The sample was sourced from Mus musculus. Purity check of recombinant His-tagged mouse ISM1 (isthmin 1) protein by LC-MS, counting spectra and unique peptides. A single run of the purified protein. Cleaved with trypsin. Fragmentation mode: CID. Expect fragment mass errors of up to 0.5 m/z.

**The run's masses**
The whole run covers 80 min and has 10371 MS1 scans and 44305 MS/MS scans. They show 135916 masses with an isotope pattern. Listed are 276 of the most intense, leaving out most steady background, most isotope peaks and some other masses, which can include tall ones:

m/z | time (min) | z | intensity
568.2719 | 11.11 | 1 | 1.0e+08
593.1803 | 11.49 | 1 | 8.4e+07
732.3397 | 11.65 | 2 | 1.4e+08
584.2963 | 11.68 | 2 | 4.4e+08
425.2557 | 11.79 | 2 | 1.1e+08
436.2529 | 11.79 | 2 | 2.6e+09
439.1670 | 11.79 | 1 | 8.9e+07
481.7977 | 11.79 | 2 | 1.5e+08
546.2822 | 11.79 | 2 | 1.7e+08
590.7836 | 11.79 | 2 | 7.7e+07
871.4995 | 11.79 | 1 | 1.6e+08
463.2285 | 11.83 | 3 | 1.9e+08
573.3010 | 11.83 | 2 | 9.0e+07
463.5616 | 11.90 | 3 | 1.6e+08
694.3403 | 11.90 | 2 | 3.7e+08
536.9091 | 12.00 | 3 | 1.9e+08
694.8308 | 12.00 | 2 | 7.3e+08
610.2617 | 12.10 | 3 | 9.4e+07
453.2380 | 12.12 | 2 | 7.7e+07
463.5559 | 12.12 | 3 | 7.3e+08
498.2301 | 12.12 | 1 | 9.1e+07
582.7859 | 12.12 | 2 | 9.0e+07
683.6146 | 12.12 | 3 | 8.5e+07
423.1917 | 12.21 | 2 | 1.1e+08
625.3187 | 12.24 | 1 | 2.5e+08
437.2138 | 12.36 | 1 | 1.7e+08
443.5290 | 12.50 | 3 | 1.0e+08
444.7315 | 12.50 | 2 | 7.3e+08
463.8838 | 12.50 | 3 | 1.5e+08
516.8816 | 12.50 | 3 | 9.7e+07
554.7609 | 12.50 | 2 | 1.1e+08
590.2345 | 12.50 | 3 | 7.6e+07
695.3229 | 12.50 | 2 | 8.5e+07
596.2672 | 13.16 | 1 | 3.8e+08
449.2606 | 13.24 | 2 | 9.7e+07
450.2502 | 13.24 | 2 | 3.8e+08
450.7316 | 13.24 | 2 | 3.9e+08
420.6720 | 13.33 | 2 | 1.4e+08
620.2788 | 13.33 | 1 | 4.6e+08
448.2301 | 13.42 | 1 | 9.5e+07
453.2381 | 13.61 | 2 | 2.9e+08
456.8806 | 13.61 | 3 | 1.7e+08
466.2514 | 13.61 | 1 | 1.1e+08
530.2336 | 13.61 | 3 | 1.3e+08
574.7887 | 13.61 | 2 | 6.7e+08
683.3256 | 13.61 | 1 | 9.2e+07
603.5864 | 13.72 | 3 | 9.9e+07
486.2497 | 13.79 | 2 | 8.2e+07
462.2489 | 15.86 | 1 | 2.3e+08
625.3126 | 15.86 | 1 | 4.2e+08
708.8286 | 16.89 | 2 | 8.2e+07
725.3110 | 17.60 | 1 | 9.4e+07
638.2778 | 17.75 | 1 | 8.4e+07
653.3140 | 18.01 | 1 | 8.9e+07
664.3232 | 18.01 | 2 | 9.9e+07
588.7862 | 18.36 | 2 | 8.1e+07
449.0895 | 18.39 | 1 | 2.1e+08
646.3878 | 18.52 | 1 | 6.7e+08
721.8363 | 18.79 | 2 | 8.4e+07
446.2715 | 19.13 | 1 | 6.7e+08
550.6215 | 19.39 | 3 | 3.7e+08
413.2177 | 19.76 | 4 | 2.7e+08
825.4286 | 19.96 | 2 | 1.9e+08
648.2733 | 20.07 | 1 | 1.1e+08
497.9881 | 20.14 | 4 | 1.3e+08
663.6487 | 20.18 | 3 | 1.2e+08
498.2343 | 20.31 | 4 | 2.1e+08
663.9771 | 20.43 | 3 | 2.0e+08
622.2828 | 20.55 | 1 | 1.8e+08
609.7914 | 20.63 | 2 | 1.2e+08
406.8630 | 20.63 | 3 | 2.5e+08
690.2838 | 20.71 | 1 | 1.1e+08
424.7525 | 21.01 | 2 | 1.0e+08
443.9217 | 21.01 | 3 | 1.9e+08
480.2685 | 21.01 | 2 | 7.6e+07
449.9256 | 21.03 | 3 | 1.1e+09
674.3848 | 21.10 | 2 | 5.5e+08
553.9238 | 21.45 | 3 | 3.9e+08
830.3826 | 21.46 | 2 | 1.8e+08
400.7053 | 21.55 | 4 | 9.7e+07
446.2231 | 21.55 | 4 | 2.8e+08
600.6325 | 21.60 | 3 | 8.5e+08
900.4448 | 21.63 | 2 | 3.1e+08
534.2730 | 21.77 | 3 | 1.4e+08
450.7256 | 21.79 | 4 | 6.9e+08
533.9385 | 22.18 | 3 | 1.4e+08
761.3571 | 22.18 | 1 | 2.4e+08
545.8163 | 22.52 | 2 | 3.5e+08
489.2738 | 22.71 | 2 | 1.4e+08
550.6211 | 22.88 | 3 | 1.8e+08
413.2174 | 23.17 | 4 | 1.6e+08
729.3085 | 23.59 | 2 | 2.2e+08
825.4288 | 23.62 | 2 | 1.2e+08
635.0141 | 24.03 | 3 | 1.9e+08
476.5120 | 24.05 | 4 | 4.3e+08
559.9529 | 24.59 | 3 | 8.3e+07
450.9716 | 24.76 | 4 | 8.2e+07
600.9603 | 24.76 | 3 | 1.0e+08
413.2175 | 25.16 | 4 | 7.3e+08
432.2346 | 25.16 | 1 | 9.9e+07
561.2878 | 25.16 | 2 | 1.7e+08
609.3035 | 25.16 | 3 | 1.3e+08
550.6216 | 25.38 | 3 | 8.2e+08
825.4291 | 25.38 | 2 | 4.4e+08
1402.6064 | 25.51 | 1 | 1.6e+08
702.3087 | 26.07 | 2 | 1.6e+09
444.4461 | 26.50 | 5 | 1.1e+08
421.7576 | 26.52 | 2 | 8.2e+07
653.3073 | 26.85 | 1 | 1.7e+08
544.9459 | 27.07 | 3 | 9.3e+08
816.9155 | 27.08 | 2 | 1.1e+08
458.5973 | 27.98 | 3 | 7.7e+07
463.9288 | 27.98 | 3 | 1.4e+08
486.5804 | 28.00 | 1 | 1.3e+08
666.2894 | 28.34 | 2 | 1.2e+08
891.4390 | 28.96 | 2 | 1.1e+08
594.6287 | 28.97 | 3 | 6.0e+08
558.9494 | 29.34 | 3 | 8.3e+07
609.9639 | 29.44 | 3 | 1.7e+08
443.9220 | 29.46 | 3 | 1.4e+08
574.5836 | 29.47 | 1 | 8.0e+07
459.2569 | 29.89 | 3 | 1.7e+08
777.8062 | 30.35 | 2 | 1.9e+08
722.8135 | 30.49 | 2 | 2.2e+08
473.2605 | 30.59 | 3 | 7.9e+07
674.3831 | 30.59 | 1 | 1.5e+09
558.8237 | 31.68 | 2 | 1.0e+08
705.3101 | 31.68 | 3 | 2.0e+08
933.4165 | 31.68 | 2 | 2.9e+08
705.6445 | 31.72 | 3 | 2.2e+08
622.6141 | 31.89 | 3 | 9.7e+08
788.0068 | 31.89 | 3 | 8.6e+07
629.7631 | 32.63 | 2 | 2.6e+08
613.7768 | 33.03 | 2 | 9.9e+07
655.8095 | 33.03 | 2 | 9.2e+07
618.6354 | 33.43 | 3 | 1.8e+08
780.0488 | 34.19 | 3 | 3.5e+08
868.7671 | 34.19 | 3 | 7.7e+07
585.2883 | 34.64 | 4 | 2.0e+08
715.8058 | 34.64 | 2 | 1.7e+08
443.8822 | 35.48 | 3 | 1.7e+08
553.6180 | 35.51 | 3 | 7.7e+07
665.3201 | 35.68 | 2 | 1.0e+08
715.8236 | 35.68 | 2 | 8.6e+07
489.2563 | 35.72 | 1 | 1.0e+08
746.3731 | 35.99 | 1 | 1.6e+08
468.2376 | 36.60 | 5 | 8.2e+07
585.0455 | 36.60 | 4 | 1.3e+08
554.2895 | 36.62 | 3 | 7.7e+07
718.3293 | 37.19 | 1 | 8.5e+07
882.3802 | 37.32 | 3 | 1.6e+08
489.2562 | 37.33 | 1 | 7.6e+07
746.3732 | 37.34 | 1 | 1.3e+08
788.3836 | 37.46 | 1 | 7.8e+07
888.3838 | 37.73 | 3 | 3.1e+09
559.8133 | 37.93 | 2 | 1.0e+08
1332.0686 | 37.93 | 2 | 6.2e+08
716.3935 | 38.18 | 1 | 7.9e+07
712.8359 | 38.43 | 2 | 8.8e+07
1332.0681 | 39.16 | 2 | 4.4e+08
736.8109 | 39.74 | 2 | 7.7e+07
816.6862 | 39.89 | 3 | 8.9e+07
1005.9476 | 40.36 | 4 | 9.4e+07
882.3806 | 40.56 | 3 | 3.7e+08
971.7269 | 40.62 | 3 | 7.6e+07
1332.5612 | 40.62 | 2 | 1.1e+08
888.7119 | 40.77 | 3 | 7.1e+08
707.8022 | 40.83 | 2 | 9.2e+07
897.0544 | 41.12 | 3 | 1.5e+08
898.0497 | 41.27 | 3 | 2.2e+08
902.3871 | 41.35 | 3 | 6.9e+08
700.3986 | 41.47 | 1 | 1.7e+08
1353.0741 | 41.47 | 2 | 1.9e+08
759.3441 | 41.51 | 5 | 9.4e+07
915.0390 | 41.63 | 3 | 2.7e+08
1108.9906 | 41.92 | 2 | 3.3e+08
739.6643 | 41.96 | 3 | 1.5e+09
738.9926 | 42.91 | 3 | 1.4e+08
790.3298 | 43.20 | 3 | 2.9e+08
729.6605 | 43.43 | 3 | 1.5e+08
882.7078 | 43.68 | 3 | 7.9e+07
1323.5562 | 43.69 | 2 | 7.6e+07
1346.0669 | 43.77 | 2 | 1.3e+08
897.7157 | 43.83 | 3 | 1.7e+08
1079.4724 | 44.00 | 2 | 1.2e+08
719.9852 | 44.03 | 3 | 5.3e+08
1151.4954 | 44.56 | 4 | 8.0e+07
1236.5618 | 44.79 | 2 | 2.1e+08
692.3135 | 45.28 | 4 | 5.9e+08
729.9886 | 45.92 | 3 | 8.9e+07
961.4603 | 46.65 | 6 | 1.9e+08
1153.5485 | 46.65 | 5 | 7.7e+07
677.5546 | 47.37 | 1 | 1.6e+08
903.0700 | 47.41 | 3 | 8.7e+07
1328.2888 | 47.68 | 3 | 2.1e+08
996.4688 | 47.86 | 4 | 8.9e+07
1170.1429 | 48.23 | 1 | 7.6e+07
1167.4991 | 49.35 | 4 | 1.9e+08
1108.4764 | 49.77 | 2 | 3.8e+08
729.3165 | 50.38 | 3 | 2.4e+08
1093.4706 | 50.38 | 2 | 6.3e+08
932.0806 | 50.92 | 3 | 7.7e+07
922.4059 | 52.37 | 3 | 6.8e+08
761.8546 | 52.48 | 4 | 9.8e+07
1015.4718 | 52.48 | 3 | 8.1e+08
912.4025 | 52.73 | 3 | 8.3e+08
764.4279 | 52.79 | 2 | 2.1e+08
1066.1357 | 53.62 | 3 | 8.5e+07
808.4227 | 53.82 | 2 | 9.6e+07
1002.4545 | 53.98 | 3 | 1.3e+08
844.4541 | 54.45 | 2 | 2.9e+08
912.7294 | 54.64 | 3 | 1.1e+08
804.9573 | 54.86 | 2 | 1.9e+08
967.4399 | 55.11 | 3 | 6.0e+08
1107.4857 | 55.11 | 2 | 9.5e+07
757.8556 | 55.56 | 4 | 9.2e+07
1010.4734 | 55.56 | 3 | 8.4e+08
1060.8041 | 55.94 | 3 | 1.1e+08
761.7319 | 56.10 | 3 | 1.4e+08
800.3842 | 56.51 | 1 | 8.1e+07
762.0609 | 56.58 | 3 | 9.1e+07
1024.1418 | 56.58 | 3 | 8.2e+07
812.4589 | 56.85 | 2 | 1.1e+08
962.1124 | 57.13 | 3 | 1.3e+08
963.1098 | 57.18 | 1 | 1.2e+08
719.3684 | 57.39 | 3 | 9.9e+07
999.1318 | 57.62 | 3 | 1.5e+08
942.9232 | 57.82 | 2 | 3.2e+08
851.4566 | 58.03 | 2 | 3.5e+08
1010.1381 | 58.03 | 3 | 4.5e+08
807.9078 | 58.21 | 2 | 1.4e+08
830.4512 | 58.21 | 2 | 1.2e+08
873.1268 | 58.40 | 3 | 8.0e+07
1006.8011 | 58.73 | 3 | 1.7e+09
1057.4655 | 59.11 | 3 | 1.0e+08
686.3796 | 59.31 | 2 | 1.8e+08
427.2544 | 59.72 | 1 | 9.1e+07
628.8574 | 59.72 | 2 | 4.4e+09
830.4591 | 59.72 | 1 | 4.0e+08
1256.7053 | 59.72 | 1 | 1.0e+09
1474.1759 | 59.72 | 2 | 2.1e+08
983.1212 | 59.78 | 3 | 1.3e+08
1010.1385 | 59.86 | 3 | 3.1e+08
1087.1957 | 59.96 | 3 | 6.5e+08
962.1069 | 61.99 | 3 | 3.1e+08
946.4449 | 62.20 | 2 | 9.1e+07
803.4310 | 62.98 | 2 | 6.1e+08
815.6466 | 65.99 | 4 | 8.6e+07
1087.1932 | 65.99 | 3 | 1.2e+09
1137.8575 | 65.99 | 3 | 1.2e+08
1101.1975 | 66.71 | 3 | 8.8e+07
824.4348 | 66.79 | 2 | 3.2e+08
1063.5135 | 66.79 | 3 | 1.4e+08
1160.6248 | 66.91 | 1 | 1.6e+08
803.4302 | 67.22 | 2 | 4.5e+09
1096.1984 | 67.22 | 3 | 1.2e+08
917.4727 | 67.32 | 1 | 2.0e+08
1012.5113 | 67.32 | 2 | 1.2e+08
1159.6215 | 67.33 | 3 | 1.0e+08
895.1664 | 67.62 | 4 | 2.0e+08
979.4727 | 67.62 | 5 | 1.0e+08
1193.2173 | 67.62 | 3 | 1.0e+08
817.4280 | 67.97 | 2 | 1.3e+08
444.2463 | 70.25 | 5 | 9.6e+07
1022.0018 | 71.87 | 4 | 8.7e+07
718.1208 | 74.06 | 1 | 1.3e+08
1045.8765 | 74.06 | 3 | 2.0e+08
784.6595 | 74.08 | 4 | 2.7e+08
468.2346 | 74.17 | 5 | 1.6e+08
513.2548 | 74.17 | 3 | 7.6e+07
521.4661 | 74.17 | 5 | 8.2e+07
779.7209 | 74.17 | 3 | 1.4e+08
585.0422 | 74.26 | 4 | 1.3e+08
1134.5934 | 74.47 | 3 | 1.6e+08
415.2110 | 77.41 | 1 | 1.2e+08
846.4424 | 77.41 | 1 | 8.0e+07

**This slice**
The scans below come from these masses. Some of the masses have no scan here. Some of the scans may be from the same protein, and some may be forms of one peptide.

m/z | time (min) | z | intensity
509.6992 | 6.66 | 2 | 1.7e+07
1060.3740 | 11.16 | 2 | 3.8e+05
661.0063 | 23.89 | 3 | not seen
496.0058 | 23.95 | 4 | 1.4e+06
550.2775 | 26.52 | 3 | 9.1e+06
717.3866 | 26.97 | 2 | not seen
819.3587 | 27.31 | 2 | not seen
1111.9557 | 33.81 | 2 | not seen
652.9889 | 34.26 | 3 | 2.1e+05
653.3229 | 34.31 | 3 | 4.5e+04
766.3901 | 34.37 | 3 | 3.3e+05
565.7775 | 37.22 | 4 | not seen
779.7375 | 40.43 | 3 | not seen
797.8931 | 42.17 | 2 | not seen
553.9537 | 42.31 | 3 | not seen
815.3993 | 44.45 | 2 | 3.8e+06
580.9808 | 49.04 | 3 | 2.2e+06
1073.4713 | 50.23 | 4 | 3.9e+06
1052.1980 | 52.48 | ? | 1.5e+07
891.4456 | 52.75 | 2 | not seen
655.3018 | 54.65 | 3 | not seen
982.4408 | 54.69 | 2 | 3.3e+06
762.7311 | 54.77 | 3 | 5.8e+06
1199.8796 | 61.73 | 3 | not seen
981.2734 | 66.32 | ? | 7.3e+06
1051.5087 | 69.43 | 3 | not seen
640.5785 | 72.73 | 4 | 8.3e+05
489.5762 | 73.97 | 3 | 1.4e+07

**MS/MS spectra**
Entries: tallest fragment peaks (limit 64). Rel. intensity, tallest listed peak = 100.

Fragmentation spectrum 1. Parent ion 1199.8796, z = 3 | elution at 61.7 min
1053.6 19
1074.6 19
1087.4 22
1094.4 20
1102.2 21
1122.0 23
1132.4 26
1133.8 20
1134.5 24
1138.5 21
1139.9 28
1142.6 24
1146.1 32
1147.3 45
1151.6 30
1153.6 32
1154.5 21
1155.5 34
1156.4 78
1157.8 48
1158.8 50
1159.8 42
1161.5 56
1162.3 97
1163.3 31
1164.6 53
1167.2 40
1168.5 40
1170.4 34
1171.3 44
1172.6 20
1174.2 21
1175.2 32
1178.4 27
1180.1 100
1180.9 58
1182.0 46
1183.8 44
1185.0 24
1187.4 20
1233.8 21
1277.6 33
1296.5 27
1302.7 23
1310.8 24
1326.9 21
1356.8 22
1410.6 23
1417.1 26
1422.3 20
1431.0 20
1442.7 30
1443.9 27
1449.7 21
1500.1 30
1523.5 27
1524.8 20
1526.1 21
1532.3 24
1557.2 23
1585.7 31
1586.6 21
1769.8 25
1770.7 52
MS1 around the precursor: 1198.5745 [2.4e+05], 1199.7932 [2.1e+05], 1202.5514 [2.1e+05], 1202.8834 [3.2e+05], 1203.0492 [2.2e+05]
Best candidate: no peptide assigned

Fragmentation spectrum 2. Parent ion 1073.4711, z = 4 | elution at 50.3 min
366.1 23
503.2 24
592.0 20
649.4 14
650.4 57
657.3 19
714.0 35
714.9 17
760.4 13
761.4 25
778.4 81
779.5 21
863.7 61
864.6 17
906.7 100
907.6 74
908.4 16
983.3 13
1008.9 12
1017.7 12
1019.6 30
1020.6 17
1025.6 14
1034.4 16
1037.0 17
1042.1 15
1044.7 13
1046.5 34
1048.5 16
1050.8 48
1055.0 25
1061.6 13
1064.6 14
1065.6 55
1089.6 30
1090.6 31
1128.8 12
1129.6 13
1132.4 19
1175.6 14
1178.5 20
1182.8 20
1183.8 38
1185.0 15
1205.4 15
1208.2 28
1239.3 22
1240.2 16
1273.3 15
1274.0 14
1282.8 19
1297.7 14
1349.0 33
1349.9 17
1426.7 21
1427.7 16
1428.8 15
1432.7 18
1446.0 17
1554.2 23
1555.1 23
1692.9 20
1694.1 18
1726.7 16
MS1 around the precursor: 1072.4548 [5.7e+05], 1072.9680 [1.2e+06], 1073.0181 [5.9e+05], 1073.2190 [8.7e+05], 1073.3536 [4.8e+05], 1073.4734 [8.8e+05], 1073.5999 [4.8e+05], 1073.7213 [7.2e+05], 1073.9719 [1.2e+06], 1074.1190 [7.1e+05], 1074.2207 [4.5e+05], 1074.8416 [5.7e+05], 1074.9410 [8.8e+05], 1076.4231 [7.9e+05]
Best candidate: VLDVSNSFAVPFDEDDKDDSVWFLDHDYLENM[Oxidation]YGMF
Estimated confidence: possible, 40%
Competing matches: VLDVSNSFAVPFDEDDKDDSVWFLDHDYLENMYGM[Oxidation]F [unlikely, 35%]; anything else [unlikely, 25%]
Source protein: 26S proteasome non-ATPase regulatory subunit 7 (Psmd7, P26516), if the peptide is right
Annotated peaks for the first candidate:
760.4,y6-H2O
778.4,y6
779.5,y6 iso1
1055.0,y25+++ or b19++
1089.6,b20-H2O++
1183.8,y9
1692.9,b29++

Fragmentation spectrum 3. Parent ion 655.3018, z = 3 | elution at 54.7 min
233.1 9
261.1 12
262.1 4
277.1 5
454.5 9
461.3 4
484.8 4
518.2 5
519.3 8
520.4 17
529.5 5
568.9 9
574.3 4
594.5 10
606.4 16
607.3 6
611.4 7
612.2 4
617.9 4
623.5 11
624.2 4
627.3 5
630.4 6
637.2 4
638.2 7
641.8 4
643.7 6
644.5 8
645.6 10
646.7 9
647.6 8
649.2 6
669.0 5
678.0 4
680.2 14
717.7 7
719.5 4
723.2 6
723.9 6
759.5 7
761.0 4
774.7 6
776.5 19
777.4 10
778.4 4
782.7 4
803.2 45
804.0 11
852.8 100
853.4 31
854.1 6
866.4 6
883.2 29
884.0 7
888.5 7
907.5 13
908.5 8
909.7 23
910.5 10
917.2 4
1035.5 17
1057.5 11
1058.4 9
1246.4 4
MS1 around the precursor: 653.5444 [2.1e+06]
Best candidate: FGDYQC[+71.0371]NSAMGISQMLK
Estimated confidence: probable, 90%
Source protein: Arginine--tRNA ligase, cytoplasmic (Rars1, Q9D0I9)
Annotated peaks:
454.5,y8++
484.8,b8-H2O++
519.3,y4
520.4,b9-H2O++
606.4,y5
607.3,y5 iso1
611.4,b5
612.2,b5 iso1
623.5,b11++
680.2,b12++
719.5,y6
759.5,y7-NH3
776.5,y7
777.4,y7 iso1
852.8,b15++
907.5,y8
908.5,y8 iso1
909.7,b16++
1057.5,b9

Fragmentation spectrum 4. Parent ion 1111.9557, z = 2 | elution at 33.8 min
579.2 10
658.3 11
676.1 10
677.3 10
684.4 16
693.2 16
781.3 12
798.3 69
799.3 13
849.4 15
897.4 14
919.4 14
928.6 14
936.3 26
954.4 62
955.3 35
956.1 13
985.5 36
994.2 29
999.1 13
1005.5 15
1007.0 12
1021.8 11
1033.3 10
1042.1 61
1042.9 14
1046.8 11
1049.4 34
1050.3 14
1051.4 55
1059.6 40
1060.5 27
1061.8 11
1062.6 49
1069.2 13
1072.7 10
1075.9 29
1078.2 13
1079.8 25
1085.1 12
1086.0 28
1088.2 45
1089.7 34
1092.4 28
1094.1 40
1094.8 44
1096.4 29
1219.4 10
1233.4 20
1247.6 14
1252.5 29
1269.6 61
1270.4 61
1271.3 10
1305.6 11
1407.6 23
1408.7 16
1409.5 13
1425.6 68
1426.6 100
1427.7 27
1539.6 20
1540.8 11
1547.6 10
Best candidate: EVNDSMKNSTYGVNSNDMMS
Estimated confidence: confident, 99%
Source protein: Exportin-7 (Xpo7, Q9EPK7)
Annotated peaks:
579.2,y5-H2O
658.3,b6-H2O
676.1,b6
684.4,y6
781.3,y7-NH3
798.3,y7
799.3,y7 iso1
897.4,y8
954.4,y9
955.3,y9 iso1
1005.5,b9
1059.6,b19++
1252.5,b11-NH3
1269.6,b11
1270.4,b11 iso1
1305.6,y12
1407.6,b13-H2O
1408.7,b13-H2O iso1
1425.6,b13
1539.6,b14
1540.8,b14 iso1
1547.6,y14

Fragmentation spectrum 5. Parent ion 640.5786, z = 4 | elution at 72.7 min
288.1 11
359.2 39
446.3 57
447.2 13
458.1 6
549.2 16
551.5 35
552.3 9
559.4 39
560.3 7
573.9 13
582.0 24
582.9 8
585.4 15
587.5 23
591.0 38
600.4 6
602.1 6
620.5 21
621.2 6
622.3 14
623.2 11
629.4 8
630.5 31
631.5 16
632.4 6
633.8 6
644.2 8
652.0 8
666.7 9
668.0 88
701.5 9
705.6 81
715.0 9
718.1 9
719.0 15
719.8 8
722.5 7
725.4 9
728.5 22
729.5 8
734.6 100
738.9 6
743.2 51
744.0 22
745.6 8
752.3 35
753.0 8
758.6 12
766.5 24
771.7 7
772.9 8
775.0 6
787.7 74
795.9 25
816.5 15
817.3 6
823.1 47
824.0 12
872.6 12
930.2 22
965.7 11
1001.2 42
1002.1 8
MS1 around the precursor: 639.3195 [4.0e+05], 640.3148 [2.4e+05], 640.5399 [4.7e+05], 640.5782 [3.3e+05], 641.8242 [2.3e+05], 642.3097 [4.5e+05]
Best candidate: [Formyl]-NKPEDYQGGRTGEAIVDAALSALR
Estimated confidence: likely, 75%
Competing matches: anything else [unlikely, 25%]
Source protein: Protein disulfide-isomerase A6 (Pdia6, Q922R8), if the peptide is right
Annotated peaks:
288.1,y2
359.2,y3
446.3,y4
447.2,y4 iso1
549.2,b15+++
559.4,y5
560.3,y5 iso1
587.5,b10++
620.5,b17+++
630.5,y6
631.5,y6 iso1
644.2,b18+++ or y19-H2O+++
666.7,b12++
668.0,b19+++
701.5,y7
705.6,b20+++
734.6,b21+++
766.5,b14++
795.9,b23+++
816.5,y8
817.3,y8 iso1
823.1,b15++
872.6,b16++
930.2,b17++
965.7,b18++ or y19-H2O++
1001.2,b19++

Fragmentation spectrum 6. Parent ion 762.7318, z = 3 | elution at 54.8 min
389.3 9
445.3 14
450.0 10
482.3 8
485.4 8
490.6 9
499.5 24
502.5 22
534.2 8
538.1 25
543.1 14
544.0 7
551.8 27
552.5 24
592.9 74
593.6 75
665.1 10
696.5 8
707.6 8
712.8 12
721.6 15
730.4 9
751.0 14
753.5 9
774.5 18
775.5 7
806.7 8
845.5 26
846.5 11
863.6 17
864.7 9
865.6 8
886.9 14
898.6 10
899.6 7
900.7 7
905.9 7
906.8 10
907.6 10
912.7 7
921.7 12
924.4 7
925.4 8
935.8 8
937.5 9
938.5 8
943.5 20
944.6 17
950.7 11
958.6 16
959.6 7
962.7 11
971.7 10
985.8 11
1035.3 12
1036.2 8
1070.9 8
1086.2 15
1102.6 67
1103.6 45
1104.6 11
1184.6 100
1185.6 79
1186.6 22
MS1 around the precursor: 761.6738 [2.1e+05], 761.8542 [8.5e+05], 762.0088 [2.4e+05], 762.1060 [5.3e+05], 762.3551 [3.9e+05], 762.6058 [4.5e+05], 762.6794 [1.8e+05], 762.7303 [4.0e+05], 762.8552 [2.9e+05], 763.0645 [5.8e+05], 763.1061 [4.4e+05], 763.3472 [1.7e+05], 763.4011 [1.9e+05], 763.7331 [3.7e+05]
Best candidate: VSSGRDLNC[+71.0371]VPEIADTLGAVAK
Estimated confidence: probable, 90%
Source protein: Protein arginine N-methyltransferase 5 (Prmt5, Q8CIG8)
Annotated peaks:
445.3,y5
502.5,b9++
551.8,b10++
592.9,y12++
665.1,b12++
721.6,b13++
774.5,y8
775.5,y8 iso1
845.5,y9
846.5,y9 iso1
900.7,y17++
912.7,b17-H2O++
921.7,b17++
958.6,y10
959.6,y10 iso1
985.8,b19++
1035.3,b20++
1070.9,b21++
1102.6,b10
1103.6,b10 iso1
1184.6,y12
1185.6,y12 iso1

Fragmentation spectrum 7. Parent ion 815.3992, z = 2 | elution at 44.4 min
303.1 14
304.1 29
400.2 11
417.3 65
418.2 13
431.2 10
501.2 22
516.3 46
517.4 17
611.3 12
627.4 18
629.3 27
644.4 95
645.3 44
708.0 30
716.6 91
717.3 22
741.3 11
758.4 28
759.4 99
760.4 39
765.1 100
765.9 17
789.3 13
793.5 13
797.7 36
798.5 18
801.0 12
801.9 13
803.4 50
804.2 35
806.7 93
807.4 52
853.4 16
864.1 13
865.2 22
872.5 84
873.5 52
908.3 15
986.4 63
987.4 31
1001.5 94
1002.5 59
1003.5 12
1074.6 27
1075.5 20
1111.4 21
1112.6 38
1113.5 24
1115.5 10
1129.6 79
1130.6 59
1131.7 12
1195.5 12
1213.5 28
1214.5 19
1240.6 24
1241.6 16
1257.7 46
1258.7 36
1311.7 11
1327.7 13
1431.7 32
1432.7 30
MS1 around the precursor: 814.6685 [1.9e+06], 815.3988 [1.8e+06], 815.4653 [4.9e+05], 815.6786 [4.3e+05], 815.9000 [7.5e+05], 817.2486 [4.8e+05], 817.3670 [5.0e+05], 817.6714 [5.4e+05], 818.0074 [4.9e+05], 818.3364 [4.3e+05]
Best candidate: TPC[+71.0371]QQELDQVLER
Estimated confidence: probable, 90%
Source protein: Insulin-like growth factor-binding protein 2 (Igfbp2, P47877)
Annotated peaks:
304.1,y2
400.2,y3-NH3
417.3,y3
418.2,y3 iso1
501.2,b4
516.3,y4
517.4,y4 iso1
611.3,b5-H2O
627.4,y5-NH3
629.3,b5
644.4,y5
645.3,y5 iso1
716.6,y11++
741.3,b6-NH3
758.4,b6
759.4,y6
760.4,y6 iso1
765.1,y12++
806.7,parent-H2O++
807.4,parent-NH3++
853.4,b7-H2O
872.5,y7
873.5,y7 iso1
986.4,b8
987.4,b8 iso1
1001.5,y8
1002.5,y8 iso1
1129.6,y9
1130.6,y9 iso1
1195.5,b10-H2O
1213.5,b10
1214.5,b10 iso1
1240.6,y10-NH3
1241.6,y10-NH3 iso1
1257.7,y10
1258.7,y10 iso1
1431.7,y11
1432.7,y11 iso1

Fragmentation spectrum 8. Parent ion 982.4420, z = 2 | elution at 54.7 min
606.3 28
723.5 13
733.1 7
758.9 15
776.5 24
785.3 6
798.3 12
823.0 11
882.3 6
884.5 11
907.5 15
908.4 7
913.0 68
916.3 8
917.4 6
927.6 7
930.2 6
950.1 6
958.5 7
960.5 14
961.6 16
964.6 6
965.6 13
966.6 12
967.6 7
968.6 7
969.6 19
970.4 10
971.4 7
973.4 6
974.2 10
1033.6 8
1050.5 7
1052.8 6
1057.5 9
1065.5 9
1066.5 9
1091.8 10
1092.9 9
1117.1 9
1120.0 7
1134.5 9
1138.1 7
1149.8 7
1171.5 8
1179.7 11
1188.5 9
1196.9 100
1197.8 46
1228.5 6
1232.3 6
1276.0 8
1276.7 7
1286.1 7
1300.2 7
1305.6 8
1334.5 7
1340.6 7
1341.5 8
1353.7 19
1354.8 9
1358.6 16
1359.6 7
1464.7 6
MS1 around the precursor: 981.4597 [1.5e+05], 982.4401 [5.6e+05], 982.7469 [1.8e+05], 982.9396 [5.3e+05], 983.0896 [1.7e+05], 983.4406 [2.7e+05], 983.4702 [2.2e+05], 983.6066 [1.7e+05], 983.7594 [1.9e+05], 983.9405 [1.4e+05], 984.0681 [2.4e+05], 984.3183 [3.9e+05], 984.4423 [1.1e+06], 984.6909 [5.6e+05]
Same neutral mass as scan 3, in a different charge state and at about the same time. Shared peaks include that scan's b9, y5, y7 and y8.
Best candidate: FGDYQC[+71.0371]NSAMGISQMLK
Estimated confidence: probable, 90%
Source protein: Arginine--tRNA ligase, cytoplasmic (Rars1, Q9D0I9)
Annotated peaks:
606.3,y5
776.5,y7
785.3,b6
823.0,y14++
882.3,b7-NH3
907.5,y8
908.4,y8 iso1
958.5,a8
960.5,y9-H2O
961.6,y9-NH3
973.4,parent-H2O++
1057.5,b9
1065.5,y10
1171.5,b10-NH3
1179.7,y11
1188.5,b10
1228.5,b11-NH3
1340.6,b12-H2O
1341.5,b12-NH3
1353.7,y12
1354.8,y12 iso1
1358.6,b12
1359.6,b12 iso1
1464.7,y13-NH3

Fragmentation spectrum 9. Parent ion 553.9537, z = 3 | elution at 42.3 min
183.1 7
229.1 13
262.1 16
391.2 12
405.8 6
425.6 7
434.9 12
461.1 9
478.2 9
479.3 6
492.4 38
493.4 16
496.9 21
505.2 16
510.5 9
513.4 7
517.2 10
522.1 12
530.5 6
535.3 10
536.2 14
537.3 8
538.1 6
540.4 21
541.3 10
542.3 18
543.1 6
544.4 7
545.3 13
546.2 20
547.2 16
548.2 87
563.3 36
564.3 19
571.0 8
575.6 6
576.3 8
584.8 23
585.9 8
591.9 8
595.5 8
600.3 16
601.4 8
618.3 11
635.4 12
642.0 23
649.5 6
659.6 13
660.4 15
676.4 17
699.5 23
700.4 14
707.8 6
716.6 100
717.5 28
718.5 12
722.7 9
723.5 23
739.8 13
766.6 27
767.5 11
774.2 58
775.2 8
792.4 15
Best candidate: IDLERLQC[+71.0371]LNESR
Estimated confidence: probable, 90%
Source protein: PITH domain-containing protein 1 (Pithd1, Q8BWR2)
Annotated peaks:
229.1,b2
262.1,y2
391.2,y3
434.9,b7++
461.1,y7++
505.2,y4
517.2,y8++
522.1,b8++
548.2,parent-H2O+++
595.5,y9++
600.3,y5-H2O
618.3,y5
635.4,b10++
716.6,y11++
774.2,y12++
792.4,y6

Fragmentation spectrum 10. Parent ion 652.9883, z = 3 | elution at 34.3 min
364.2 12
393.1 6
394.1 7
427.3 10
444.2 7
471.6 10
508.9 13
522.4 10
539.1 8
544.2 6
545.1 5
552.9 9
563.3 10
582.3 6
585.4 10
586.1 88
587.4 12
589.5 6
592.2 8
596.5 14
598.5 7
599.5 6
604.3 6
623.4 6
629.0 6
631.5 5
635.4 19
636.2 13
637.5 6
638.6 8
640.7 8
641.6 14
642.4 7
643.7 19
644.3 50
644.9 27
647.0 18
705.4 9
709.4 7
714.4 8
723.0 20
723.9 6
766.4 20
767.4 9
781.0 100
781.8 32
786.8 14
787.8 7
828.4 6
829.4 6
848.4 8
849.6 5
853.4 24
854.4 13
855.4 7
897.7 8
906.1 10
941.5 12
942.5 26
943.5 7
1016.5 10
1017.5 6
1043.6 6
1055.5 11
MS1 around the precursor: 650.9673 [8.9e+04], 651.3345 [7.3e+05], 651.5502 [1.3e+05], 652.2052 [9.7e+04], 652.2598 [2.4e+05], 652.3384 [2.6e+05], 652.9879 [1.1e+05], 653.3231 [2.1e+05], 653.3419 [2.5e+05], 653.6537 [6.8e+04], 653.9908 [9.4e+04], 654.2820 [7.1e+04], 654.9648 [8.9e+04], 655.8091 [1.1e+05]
Best candidate: AKASLNGADIYSGC[+71.0371]C[+71.0371]TLK
Estimated confidence: probable, 90%
Source protein: Heterogeneous nuclear ribonucleoprotein L (Hnrnpl, Q8R081)
Annotated peaks:
427.3,y7++
471.6,b10++
508.9,y8++
552.9,b11++
585.4,b6
587.4,b12-H2O++
596.5,b12++
647.0,parent-H2O+++
709.4,y5
766.4,y6
767.4,y6 iso1
828.4,b9
853.4,y7
854.4,y7 iso1
906.1,b17++
941.5,b10
1016.5,y8
1017.5,y8 iso1

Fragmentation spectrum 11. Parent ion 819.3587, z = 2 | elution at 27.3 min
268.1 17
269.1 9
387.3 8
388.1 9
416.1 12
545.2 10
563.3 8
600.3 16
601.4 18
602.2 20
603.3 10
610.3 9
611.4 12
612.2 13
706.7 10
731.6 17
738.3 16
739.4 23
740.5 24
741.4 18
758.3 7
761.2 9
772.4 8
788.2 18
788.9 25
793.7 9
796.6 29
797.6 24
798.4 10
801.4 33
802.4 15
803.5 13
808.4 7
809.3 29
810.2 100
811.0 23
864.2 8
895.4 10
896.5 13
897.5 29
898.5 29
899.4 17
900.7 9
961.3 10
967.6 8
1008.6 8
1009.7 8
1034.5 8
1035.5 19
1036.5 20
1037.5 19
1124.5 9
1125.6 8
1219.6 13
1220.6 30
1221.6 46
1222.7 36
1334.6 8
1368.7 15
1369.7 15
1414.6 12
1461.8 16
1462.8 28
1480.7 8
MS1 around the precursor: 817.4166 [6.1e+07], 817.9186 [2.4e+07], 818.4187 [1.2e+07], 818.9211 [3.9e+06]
Best candidate: C[+71.0371]QSQGTYGSYTSQR isolated at M+1
Estimated confidence: possible, 40%
Competing matches: anything else [possible, 60%]
Source protein: Keratinocyte proline-rich protein (Kprp, B2RUR4) (or a close relative), a common contaminant, if the peptide is right
Annotated peaks:
810.2,parent-H2O++
896.5,b8
961.3,y8
1462.8,y13 or b13

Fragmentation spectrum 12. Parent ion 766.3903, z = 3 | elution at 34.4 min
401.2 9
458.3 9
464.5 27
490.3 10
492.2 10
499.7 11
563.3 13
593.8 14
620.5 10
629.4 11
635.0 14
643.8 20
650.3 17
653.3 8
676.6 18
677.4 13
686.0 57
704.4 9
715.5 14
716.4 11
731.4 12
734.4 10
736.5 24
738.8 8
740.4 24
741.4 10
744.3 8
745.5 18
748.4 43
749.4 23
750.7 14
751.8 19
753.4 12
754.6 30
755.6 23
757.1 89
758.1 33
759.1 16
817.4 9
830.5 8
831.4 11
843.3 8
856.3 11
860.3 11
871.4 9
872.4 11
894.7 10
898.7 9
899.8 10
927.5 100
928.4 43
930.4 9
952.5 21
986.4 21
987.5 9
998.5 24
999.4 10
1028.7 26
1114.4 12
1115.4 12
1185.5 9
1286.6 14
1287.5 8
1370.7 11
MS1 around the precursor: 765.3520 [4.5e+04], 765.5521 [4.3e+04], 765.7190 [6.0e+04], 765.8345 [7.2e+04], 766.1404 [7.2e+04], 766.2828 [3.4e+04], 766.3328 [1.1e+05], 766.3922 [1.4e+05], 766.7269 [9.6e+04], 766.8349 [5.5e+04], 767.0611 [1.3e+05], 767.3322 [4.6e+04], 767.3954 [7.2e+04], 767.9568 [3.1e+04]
Best candidate: IQQESGC[+71.0371]KIQIAPDSGGLPER
Estimated confidence: probable, 90%
Source protein: Far upstream element-binding protein 1 (Fubp1, Q91WJ8)
Annotated peaks:
401.2,y3
464.5,y9++ or b8-H2O++
499.7,y10++
593.8,b10++
620.5,y12++
650.3,b11++
686.0,b12++
715.5,y7
734.4,b13++
817.4,b7
830.5,y8
927.5,y9
928.4,y9 iso1
998.5,y10
999.4,y10 iso1
1028.7,y19++
1370.7,b12

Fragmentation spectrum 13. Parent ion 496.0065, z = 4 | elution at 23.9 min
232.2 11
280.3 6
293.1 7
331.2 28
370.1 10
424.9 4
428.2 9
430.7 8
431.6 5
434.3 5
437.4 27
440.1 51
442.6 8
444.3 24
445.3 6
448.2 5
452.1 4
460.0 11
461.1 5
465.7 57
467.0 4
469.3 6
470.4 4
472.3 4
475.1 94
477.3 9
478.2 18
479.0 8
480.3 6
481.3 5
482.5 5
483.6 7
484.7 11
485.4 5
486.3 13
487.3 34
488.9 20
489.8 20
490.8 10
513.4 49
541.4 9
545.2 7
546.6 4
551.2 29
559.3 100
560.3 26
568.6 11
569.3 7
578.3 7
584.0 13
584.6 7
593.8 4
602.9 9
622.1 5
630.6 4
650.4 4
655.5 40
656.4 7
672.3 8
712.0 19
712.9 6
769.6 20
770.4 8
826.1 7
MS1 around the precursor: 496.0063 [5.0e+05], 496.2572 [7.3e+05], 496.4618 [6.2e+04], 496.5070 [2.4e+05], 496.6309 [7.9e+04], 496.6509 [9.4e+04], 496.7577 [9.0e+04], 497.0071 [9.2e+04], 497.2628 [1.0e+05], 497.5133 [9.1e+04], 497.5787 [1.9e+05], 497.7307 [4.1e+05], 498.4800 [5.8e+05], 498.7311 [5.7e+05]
Best candidate: NRHEKVQENC[+71.0371]IDLVGR
Estimated confidence: probable, 90%
Source protein: Splicing factor 3B subunit 1 (Sf3b1, Q99NB9)
Annotated peaks:
232.2,y2
331.2,y3
437.4,b10+++
444.3,y4
445.3,y4 iso1
475.1,b11+++
513.4,b12+++
551.2,b13+++
559.3,y5
560.3,y5 iso1
568.6,b9++
655.5,b10++
672.3,y6
712.0,b11++
769.6,b12++
826.1,b13++

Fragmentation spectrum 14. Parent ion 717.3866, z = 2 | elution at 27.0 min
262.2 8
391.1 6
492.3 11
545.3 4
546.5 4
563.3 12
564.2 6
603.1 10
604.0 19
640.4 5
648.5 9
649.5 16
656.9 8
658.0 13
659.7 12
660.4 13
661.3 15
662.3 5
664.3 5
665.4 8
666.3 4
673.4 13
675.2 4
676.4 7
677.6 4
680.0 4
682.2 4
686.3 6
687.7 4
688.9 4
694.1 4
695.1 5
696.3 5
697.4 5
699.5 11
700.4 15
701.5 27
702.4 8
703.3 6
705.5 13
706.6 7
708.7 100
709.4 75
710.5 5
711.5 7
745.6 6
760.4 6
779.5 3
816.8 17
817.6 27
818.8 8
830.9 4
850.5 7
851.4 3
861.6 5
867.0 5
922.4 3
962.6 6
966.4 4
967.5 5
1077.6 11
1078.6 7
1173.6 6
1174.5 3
Best candidate: DIKDTTVGTLSQR
Estimated confidence: confident, 99%
Source protein: 26S proteasome non-ATPase regulatory subunit 7 (Psmd7, P26516)
Annotated peaks:
545.3,a5
603.1,y11++
659.7,y12++
661.3,y6
662.3,y6 iso1
708.7,parent-H2O++
760.4,y7
962.6,y9
1077.6,y10
1078.6,y10 iso1

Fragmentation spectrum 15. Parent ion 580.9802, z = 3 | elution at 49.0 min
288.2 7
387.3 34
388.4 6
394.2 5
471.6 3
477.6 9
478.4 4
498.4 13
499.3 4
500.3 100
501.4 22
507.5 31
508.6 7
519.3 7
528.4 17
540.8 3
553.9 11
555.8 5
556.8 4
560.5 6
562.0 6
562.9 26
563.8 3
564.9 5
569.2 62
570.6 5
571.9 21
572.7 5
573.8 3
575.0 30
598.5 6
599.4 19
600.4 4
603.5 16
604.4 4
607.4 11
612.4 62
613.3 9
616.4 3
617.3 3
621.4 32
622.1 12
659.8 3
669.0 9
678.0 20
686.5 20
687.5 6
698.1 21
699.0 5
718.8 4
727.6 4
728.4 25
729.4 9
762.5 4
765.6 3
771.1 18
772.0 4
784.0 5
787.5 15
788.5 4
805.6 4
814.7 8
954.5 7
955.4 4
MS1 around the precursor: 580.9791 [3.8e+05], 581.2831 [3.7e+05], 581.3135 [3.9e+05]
Best candidate: [Gln->pyro-Glu]-QQFILDPETGDLLLR
Estimated confidence: probable, 90%
Source protein: Protocadherin-betaE (Pcdhb4a, Q925D0)
Annotated peaks:
288.2,y2
387.3,b3
388.4,b3 iso1
394.2,y7++
477.6,b8++
498.4,y9-H2O++
500.3,b4
501.4,b4 iso1
507.5,y9++
528.4,b9++
564.9,y10++
575.0,parent-H2O+++
612.4,y5-NH3 or y11-H2O++
621.4,y11++
669.0,y12-H2O++
678.0,y12++
686.5,y6
687.5,y6 iso1
727.6,b13++
728.4,b6
729.4,b6 iso1
784.0,b14++
787.5,y7
788.5,y7 iso1
954.5,b8
955.4,b8 iso1

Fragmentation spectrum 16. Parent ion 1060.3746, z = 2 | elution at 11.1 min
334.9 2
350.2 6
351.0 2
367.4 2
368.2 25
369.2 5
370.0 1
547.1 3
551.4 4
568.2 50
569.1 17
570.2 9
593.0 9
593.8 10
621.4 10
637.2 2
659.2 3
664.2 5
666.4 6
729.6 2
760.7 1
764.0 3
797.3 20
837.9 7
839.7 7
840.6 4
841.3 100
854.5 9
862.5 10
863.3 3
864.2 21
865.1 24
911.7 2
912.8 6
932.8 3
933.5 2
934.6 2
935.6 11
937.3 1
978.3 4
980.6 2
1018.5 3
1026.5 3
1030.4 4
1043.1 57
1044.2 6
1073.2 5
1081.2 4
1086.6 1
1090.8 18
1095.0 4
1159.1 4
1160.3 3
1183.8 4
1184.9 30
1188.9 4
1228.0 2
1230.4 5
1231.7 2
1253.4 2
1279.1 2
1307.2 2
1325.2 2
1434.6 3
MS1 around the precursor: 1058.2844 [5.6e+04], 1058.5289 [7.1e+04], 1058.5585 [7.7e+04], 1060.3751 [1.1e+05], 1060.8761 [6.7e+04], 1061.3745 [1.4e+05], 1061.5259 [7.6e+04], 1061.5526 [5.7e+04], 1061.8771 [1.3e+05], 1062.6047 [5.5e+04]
Best candidate: no reliable match

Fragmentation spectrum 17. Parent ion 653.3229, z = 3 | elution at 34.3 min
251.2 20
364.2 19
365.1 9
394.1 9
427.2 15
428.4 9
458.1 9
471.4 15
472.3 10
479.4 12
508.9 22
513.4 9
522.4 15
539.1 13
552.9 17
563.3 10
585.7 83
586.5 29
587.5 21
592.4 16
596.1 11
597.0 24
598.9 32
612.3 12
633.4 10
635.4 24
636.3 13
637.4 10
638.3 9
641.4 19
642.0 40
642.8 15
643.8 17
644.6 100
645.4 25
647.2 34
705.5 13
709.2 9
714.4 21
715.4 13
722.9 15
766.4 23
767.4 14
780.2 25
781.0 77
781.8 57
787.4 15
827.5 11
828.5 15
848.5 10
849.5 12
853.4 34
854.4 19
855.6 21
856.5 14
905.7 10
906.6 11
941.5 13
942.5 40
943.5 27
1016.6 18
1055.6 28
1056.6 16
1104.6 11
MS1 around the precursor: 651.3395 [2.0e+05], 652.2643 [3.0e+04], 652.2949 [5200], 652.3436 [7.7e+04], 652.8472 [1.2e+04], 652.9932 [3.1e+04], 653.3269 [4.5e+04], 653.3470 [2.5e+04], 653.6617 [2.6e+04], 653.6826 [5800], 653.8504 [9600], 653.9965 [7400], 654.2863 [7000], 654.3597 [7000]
Best candidate: AKASLNGADIYSGC[+71.0371]C[+71.0371]TLK isolated at M+1
Estimated confidence: probable, 90%
Source protein: Heterogeneous nuclear ribonucleoprotein L (Hnrnpl, Q8R081)
Annotated peaks:
471.4,b10++ or b5
508.9,y8++
552.9,b11++
647.2,parent-H2O+++
709.2,y5
766.4,y6
767.4,y6 iso1
828.5,b9
849.5,b16++
853.4,y7
854.4,y7 iso1
941.5,b10
1016.6,y8
1104.6,b11

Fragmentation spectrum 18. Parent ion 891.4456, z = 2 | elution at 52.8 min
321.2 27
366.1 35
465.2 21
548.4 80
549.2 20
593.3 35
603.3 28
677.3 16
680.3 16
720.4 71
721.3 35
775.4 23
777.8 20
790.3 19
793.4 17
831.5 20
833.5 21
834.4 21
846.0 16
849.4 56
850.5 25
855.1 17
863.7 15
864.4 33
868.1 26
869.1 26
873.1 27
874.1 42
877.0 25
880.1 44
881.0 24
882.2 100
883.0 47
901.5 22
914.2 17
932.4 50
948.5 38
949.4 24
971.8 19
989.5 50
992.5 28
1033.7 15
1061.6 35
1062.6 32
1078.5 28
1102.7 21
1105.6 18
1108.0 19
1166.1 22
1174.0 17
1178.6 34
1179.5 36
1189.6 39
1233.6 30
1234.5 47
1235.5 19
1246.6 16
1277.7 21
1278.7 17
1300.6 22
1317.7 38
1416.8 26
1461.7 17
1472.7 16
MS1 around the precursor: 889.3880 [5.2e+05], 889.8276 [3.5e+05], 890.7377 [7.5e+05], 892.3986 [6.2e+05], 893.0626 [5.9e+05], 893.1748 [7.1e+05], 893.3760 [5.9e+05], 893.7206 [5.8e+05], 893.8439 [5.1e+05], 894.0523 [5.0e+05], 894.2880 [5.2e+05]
Best candidate: [+42.0106]-ADHVQSLAQLENLC[+71.0371]K
Estimated confidence: probable, 90%
Source protein: Exportin-7 (Xpo7, Q9EPK7)
Annotated peaks:
321.2,y2
366.1,b3
465.2,b4
548.4,y4
549.2,y4 iso1
593.3,b5
677.3,y5
680.3,b6
775.4,b7-H2O
790.3,y6
793.4,b7
864.4,b8
882.2,parent-H2O++
901.5,y7-NH3
989.5,y8
992.5,b9
1102.7,y9
1105.6,b10
1189.6,y10
1234.5,b11
1235.5,b11 iso1
1317.7,y11
1416.8,y12
1461.7,b13

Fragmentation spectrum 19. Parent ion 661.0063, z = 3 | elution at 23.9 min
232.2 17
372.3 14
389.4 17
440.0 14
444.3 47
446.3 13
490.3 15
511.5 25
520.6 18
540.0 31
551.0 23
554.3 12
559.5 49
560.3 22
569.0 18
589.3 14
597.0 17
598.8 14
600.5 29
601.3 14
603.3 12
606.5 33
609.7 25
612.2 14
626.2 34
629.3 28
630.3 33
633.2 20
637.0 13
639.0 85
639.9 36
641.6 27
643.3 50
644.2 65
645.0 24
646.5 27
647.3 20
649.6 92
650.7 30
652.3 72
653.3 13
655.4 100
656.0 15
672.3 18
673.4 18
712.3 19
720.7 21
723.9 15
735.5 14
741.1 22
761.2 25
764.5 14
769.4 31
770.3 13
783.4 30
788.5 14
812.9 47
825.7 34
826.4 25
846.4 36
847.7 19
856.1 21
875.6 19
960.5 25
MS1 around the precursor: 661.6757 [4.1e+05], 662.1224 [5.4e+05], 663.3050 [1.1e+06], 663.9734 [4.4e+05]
The same neutral mass as scan 13, at another charge and at about the same time. The peaks in common include that scan's b12++, b13++, y2, y4, y5 and y6.
Best candidate: NRHEKVQENC[+71.0371]IDLVGR
Estimated confidence: probable, 90%
Source protein: Splicing factor 3B subunit 1 (Sf3b1, Q99NB9)
Annotated peaks:
232.2,y2
444.3,y4
511.5,b8++
559.5,y5
560.3,y5 iso1
672.3,y6
764.5,b6
769.4,b12++
825.7,b13++
846.4,y7
856.1,y14++
875.6,b14++
960.5,y8

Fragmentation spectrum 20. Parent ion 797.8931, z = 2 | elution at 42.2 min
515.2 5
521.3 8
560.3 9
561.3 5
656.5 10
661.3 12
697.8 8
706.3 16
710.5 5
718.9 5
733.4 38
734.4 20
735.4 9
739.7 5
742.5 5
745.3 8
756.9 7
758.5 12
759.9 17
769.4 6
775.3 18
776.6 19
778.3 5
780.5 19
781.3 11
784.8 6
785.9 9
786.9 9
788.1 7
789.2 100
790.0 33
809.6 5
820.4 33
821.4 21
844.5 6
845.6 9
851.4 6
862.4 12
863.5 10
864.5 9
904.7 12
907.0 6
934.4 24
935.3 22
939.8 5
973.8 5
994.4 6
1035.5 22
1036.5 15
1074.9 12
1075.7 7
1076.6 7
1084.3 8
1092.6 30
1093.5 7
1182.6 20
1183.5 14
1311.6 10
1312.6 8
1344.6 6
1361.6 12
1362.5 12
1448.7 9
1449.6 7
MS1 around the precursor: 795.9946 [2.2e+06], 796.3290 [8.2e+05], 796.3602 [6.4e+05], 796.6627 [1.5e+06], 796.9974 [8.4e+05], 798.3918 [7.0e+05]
Best candidate: ALVEFTNSPDC[+71.0371]LSK
Estimated confidence: probable, 90%
Source protein: Exportin-7 (Xpo7, Q9EPK7)
Annotated peaks:
521.3,y4
560.3,b5
656.5,y11++
661.3,b6
706.3,y12++
733.4,y6
734.4,y6 iso1
775.3,b7
789.2,parent-H2O++
820.4,y7
821.4,y7 iso1
844.5,b8-H2O
862.4,b8
934.4,y8
1035.5,y9
1036.5,y9 iso1
1182.6,y10
1183.5,y10 iso1
1311.6,y11
1312.6,y11 iso1
1344.6,b12-NH3
1361.6,b12
1362.5,b12 iso1
1448.7,b13
1449.6,b13 iso1

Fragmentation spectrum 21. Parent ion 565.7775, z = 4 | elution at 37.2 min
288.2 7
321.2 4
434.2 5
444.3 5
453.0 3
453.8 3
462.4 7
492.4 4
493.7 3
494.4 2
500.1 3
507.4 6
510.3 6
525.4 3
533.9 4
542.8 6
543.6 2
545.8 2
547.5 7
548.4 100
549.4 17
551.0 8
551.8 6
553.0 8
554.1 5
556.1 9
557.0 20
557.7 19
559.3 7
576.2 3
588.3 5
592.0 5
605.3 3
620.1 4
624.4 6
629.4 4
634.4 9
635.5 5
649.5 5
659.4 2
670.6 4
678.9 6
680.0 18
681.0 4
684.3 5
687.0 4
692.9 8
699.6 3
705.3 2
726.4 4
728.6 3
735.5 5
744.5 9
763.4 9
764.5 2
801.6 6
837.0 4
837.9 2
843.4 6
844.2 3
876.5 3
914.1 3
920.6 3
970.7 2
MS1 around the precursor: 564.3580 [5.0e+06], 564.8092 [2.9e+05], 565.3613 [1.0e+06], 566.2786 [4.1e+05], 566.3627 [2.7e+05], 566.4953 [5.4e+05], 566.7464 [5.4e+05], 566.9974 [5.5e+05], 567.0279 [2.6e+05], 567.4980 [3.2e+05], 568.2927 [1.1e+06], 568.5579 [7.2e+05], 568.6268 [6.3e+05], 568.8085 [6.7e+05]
Best candidate: RKTSDANETEDHLESLIC[+71.0371]K
Estimated confidence: probable, 90%
Source protein: Nuclear cap-binding protein subunit 1 (Ncbp1, Q3UYV9)
Annotated peaks:
321.2,y2
434.2,y3
556.1,y9-H2O++
557.7,b10-H2O++
588.3,b5
634.4,y5
659.4,b6
680.0,y11++
692.9,b12++
744.5,y12++
763.4,y6
764.5,y6 iso1
876.5,y7

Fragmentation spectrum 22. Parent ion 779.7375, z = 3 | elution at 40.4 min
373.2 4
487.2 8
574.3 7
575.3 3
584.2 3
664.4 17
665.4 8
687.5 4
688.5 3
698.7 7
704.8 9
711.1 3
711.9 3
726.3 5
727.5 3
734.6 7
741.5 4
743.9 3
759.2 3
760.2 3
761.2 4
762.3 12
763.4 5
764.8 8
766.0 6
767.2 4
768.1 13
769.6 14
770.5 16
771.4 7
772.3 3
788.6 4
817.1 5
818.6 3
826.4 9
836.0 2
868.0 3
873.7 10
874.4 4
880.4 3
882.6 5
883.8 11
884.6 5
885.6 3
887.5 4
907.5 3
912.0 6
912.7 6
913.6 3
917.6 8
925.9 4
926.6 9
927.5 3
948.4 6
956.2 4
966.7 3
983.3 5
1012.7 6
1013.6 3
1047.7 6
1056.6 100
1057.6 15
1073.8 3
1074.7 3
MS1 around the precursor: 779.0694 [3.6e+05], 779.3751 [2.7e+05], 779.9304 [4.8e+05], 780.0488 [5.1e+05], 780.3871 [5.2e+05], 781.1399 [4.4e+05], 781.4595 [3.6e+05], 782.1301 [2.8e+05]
Best candidate: QINTLNHGEVVC[+71.0371]AVTISNPTR
Estimated confidence: probable, 90%
Source protein: Transducin-like enhancer protein 1 (Tle1, Q62440) (or a close relative)
Annotated peaks:
373.2,y3
487.2,y4
574.3,y5
575.3,y5 iso1
687.5,y6
770.5,y7-H2O
826.4,b15++
873.7,b16-H2O++
887.5,y8

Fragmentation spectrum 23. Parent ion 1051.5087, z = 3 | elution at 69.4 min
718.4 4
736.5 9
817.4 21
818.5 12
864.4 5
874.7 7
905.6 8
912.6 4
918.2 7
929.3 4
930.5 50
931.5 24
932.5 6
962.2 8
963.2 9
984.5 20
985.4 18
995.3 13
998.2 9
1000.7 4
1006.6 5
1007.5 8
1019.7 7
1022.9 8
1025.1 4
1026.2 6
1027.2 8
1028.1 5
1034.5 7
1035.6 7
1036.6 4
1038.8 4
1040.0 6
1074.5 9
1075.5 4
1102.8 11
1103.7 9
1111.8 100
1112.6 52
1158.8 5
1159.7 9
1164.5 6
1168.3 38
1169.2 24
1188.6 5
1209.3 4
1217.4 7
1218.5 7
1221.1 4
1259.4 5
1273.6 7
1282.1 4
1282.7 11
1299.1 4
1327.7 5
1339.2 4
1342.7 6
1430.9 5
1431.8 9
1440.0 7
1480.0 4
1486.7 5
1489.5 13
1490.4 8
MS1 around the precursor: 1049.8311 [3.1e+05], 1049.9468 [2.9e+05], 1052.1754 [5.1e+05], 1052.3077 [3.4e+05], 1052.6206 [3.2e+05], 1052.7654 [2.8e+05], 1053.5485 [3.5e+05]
Best candidate: AFADALEVIPMALSEN[Deamidated]SGM[Oxidation]NPIQTMTEVR
Estimated confidence: possible, 40%
Competing matches: AFADALEVIPMALSENSGM[Oxidation]NPIQTMTEVR isolated at M+1 [possible, 40%]; anything else [unlikely, 20%]
Source protein: T-complex protein 1 subunit epsilon (Cct5, P80316), if the peptide is right
Annotated peaks for the first candidate:
736.5,y6
817.4,b8
818.5,b8 iso1
864.4,y7
930.5,b9
931.5,b9 iso1
998.2,y18++
1040.0,b20++
1074.5,y9
1075.5,y9 iso1
1111.8,y20++
1159.7,y21-H2O++
1168.3,y21++
1188.6,y10
1282.7,y23++
1339.2,y24++
1342.7,b13
1489.5,b28++

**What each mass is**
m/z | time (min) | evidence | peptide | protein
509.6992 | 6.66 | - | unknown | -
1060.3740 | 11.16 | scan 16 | unknown | -
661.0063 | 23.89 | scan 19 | NRHEKVQENC[+71.0371]IDLVGR | Sf3b1
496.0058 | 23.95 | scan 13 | NRHEKVQENC[+71.0371]IDLVGR | Sf3b1
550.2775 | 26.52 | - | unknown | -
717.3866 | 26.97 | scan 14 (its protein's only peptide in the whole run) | DIKDTTVGTLSQR | Psmd7 (rests on one peptide)
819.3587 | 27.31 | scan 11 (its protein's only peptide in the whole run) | C[+71.0371]QSQGTYGSYTSQR isolated at M+1 (only a guess) | Kprp (or a close relative), a contaminant, if the peptide is right (rests on one peptide)
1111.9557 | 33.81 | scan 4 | EVNDSMKNSTYGVNSNDMMS | Xpo7
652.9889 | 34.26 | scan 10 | AKASLNGADIYSGC[+71.0371]C[+71.0371]TLK | Hnrnpl
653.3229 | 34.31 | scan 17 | AKASLNGADIYSGC[+71.0371]C[+71.0371]TLK isolated at M+1 | Hnrnpl
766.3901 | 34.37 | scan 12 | IQQESGC[+71.0371]KIQIAPDSGGLPER | Fubp1
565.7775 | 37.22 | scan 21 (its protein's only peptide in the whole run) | RKTSDANETEDHLESLIC[+71.0371]K | Ncbp1 (rests on one peptide)
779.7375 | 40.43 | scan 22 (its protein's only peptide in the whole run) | QINTLNHGEVVC[+71.0371]AVTISNPTR | Tle1 (or a close relative) (rests on one peptide)
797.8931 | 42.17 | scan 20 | ALVEFTNSPDC[+71.0371]LSK | Xpo7
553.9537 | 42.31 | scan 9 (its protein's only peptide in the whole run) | IDLERLQC[+71.0371]LNESR | Pithd1 (rests on one peptide)
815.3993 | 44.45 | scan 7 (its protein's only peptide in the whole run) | TPC[+71.0371]QQELDQVLER | Igfbp2 (rests on one peptide)
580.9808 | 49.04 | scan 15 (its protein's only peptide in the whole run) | [Gln->pyro-Glu]-QQFILDPETGDLLLR | Pcdhb4a (rests on one peptide)
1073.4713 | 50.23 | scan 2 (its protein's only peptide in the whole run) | VLDVSNSFAVPFDEDDKDDSVWFLDHDYLENM[Oxidation]YGMF (only a guess) | Psmd7, if the peptide is right (rests on one peptide)
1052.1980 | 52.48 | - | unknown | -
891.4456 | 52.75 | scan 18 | [+42.0106]-ADHVQSLAQLENLC[+71.0371]K | Xpo7
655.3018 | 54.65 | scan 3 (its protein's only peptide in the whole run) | FGDYQC[+71.0371]NSAMGISQMLK | Rars1 (rests on one peptide)
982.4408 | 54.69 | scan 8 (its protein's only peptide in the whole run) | FGDYQC[+71.0371]NSAMGISQMLK | Rars1 (rests on one peptide)
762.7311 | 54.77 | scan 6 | VSSGRDLNC[+71.0371]VPEIADTLGAVAK | Prmt5
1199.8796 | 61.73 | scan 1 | unknown | -
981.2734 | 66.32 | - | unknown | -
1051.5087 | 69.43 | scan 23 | AFADALEVIPMALSEN[Deamidated]SGM[Oxidation]NPIQTMTEVR (only a guess) | Cct5, if the peptide is right
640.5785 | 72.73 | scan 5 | [Formyl]-NKPEDYQGGRTGEAIVDAALSALR (uncertain) | Pdia6, if the peptide is right
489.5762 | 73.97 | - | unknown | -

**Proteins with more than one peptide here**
- Scans 4, 18 and 20: 3 peptides of Exportin-7 (Xpo7, Q9EPK7). These scans cover residues 2-16, 33-46 and 1068-1087 of its 1087 residues.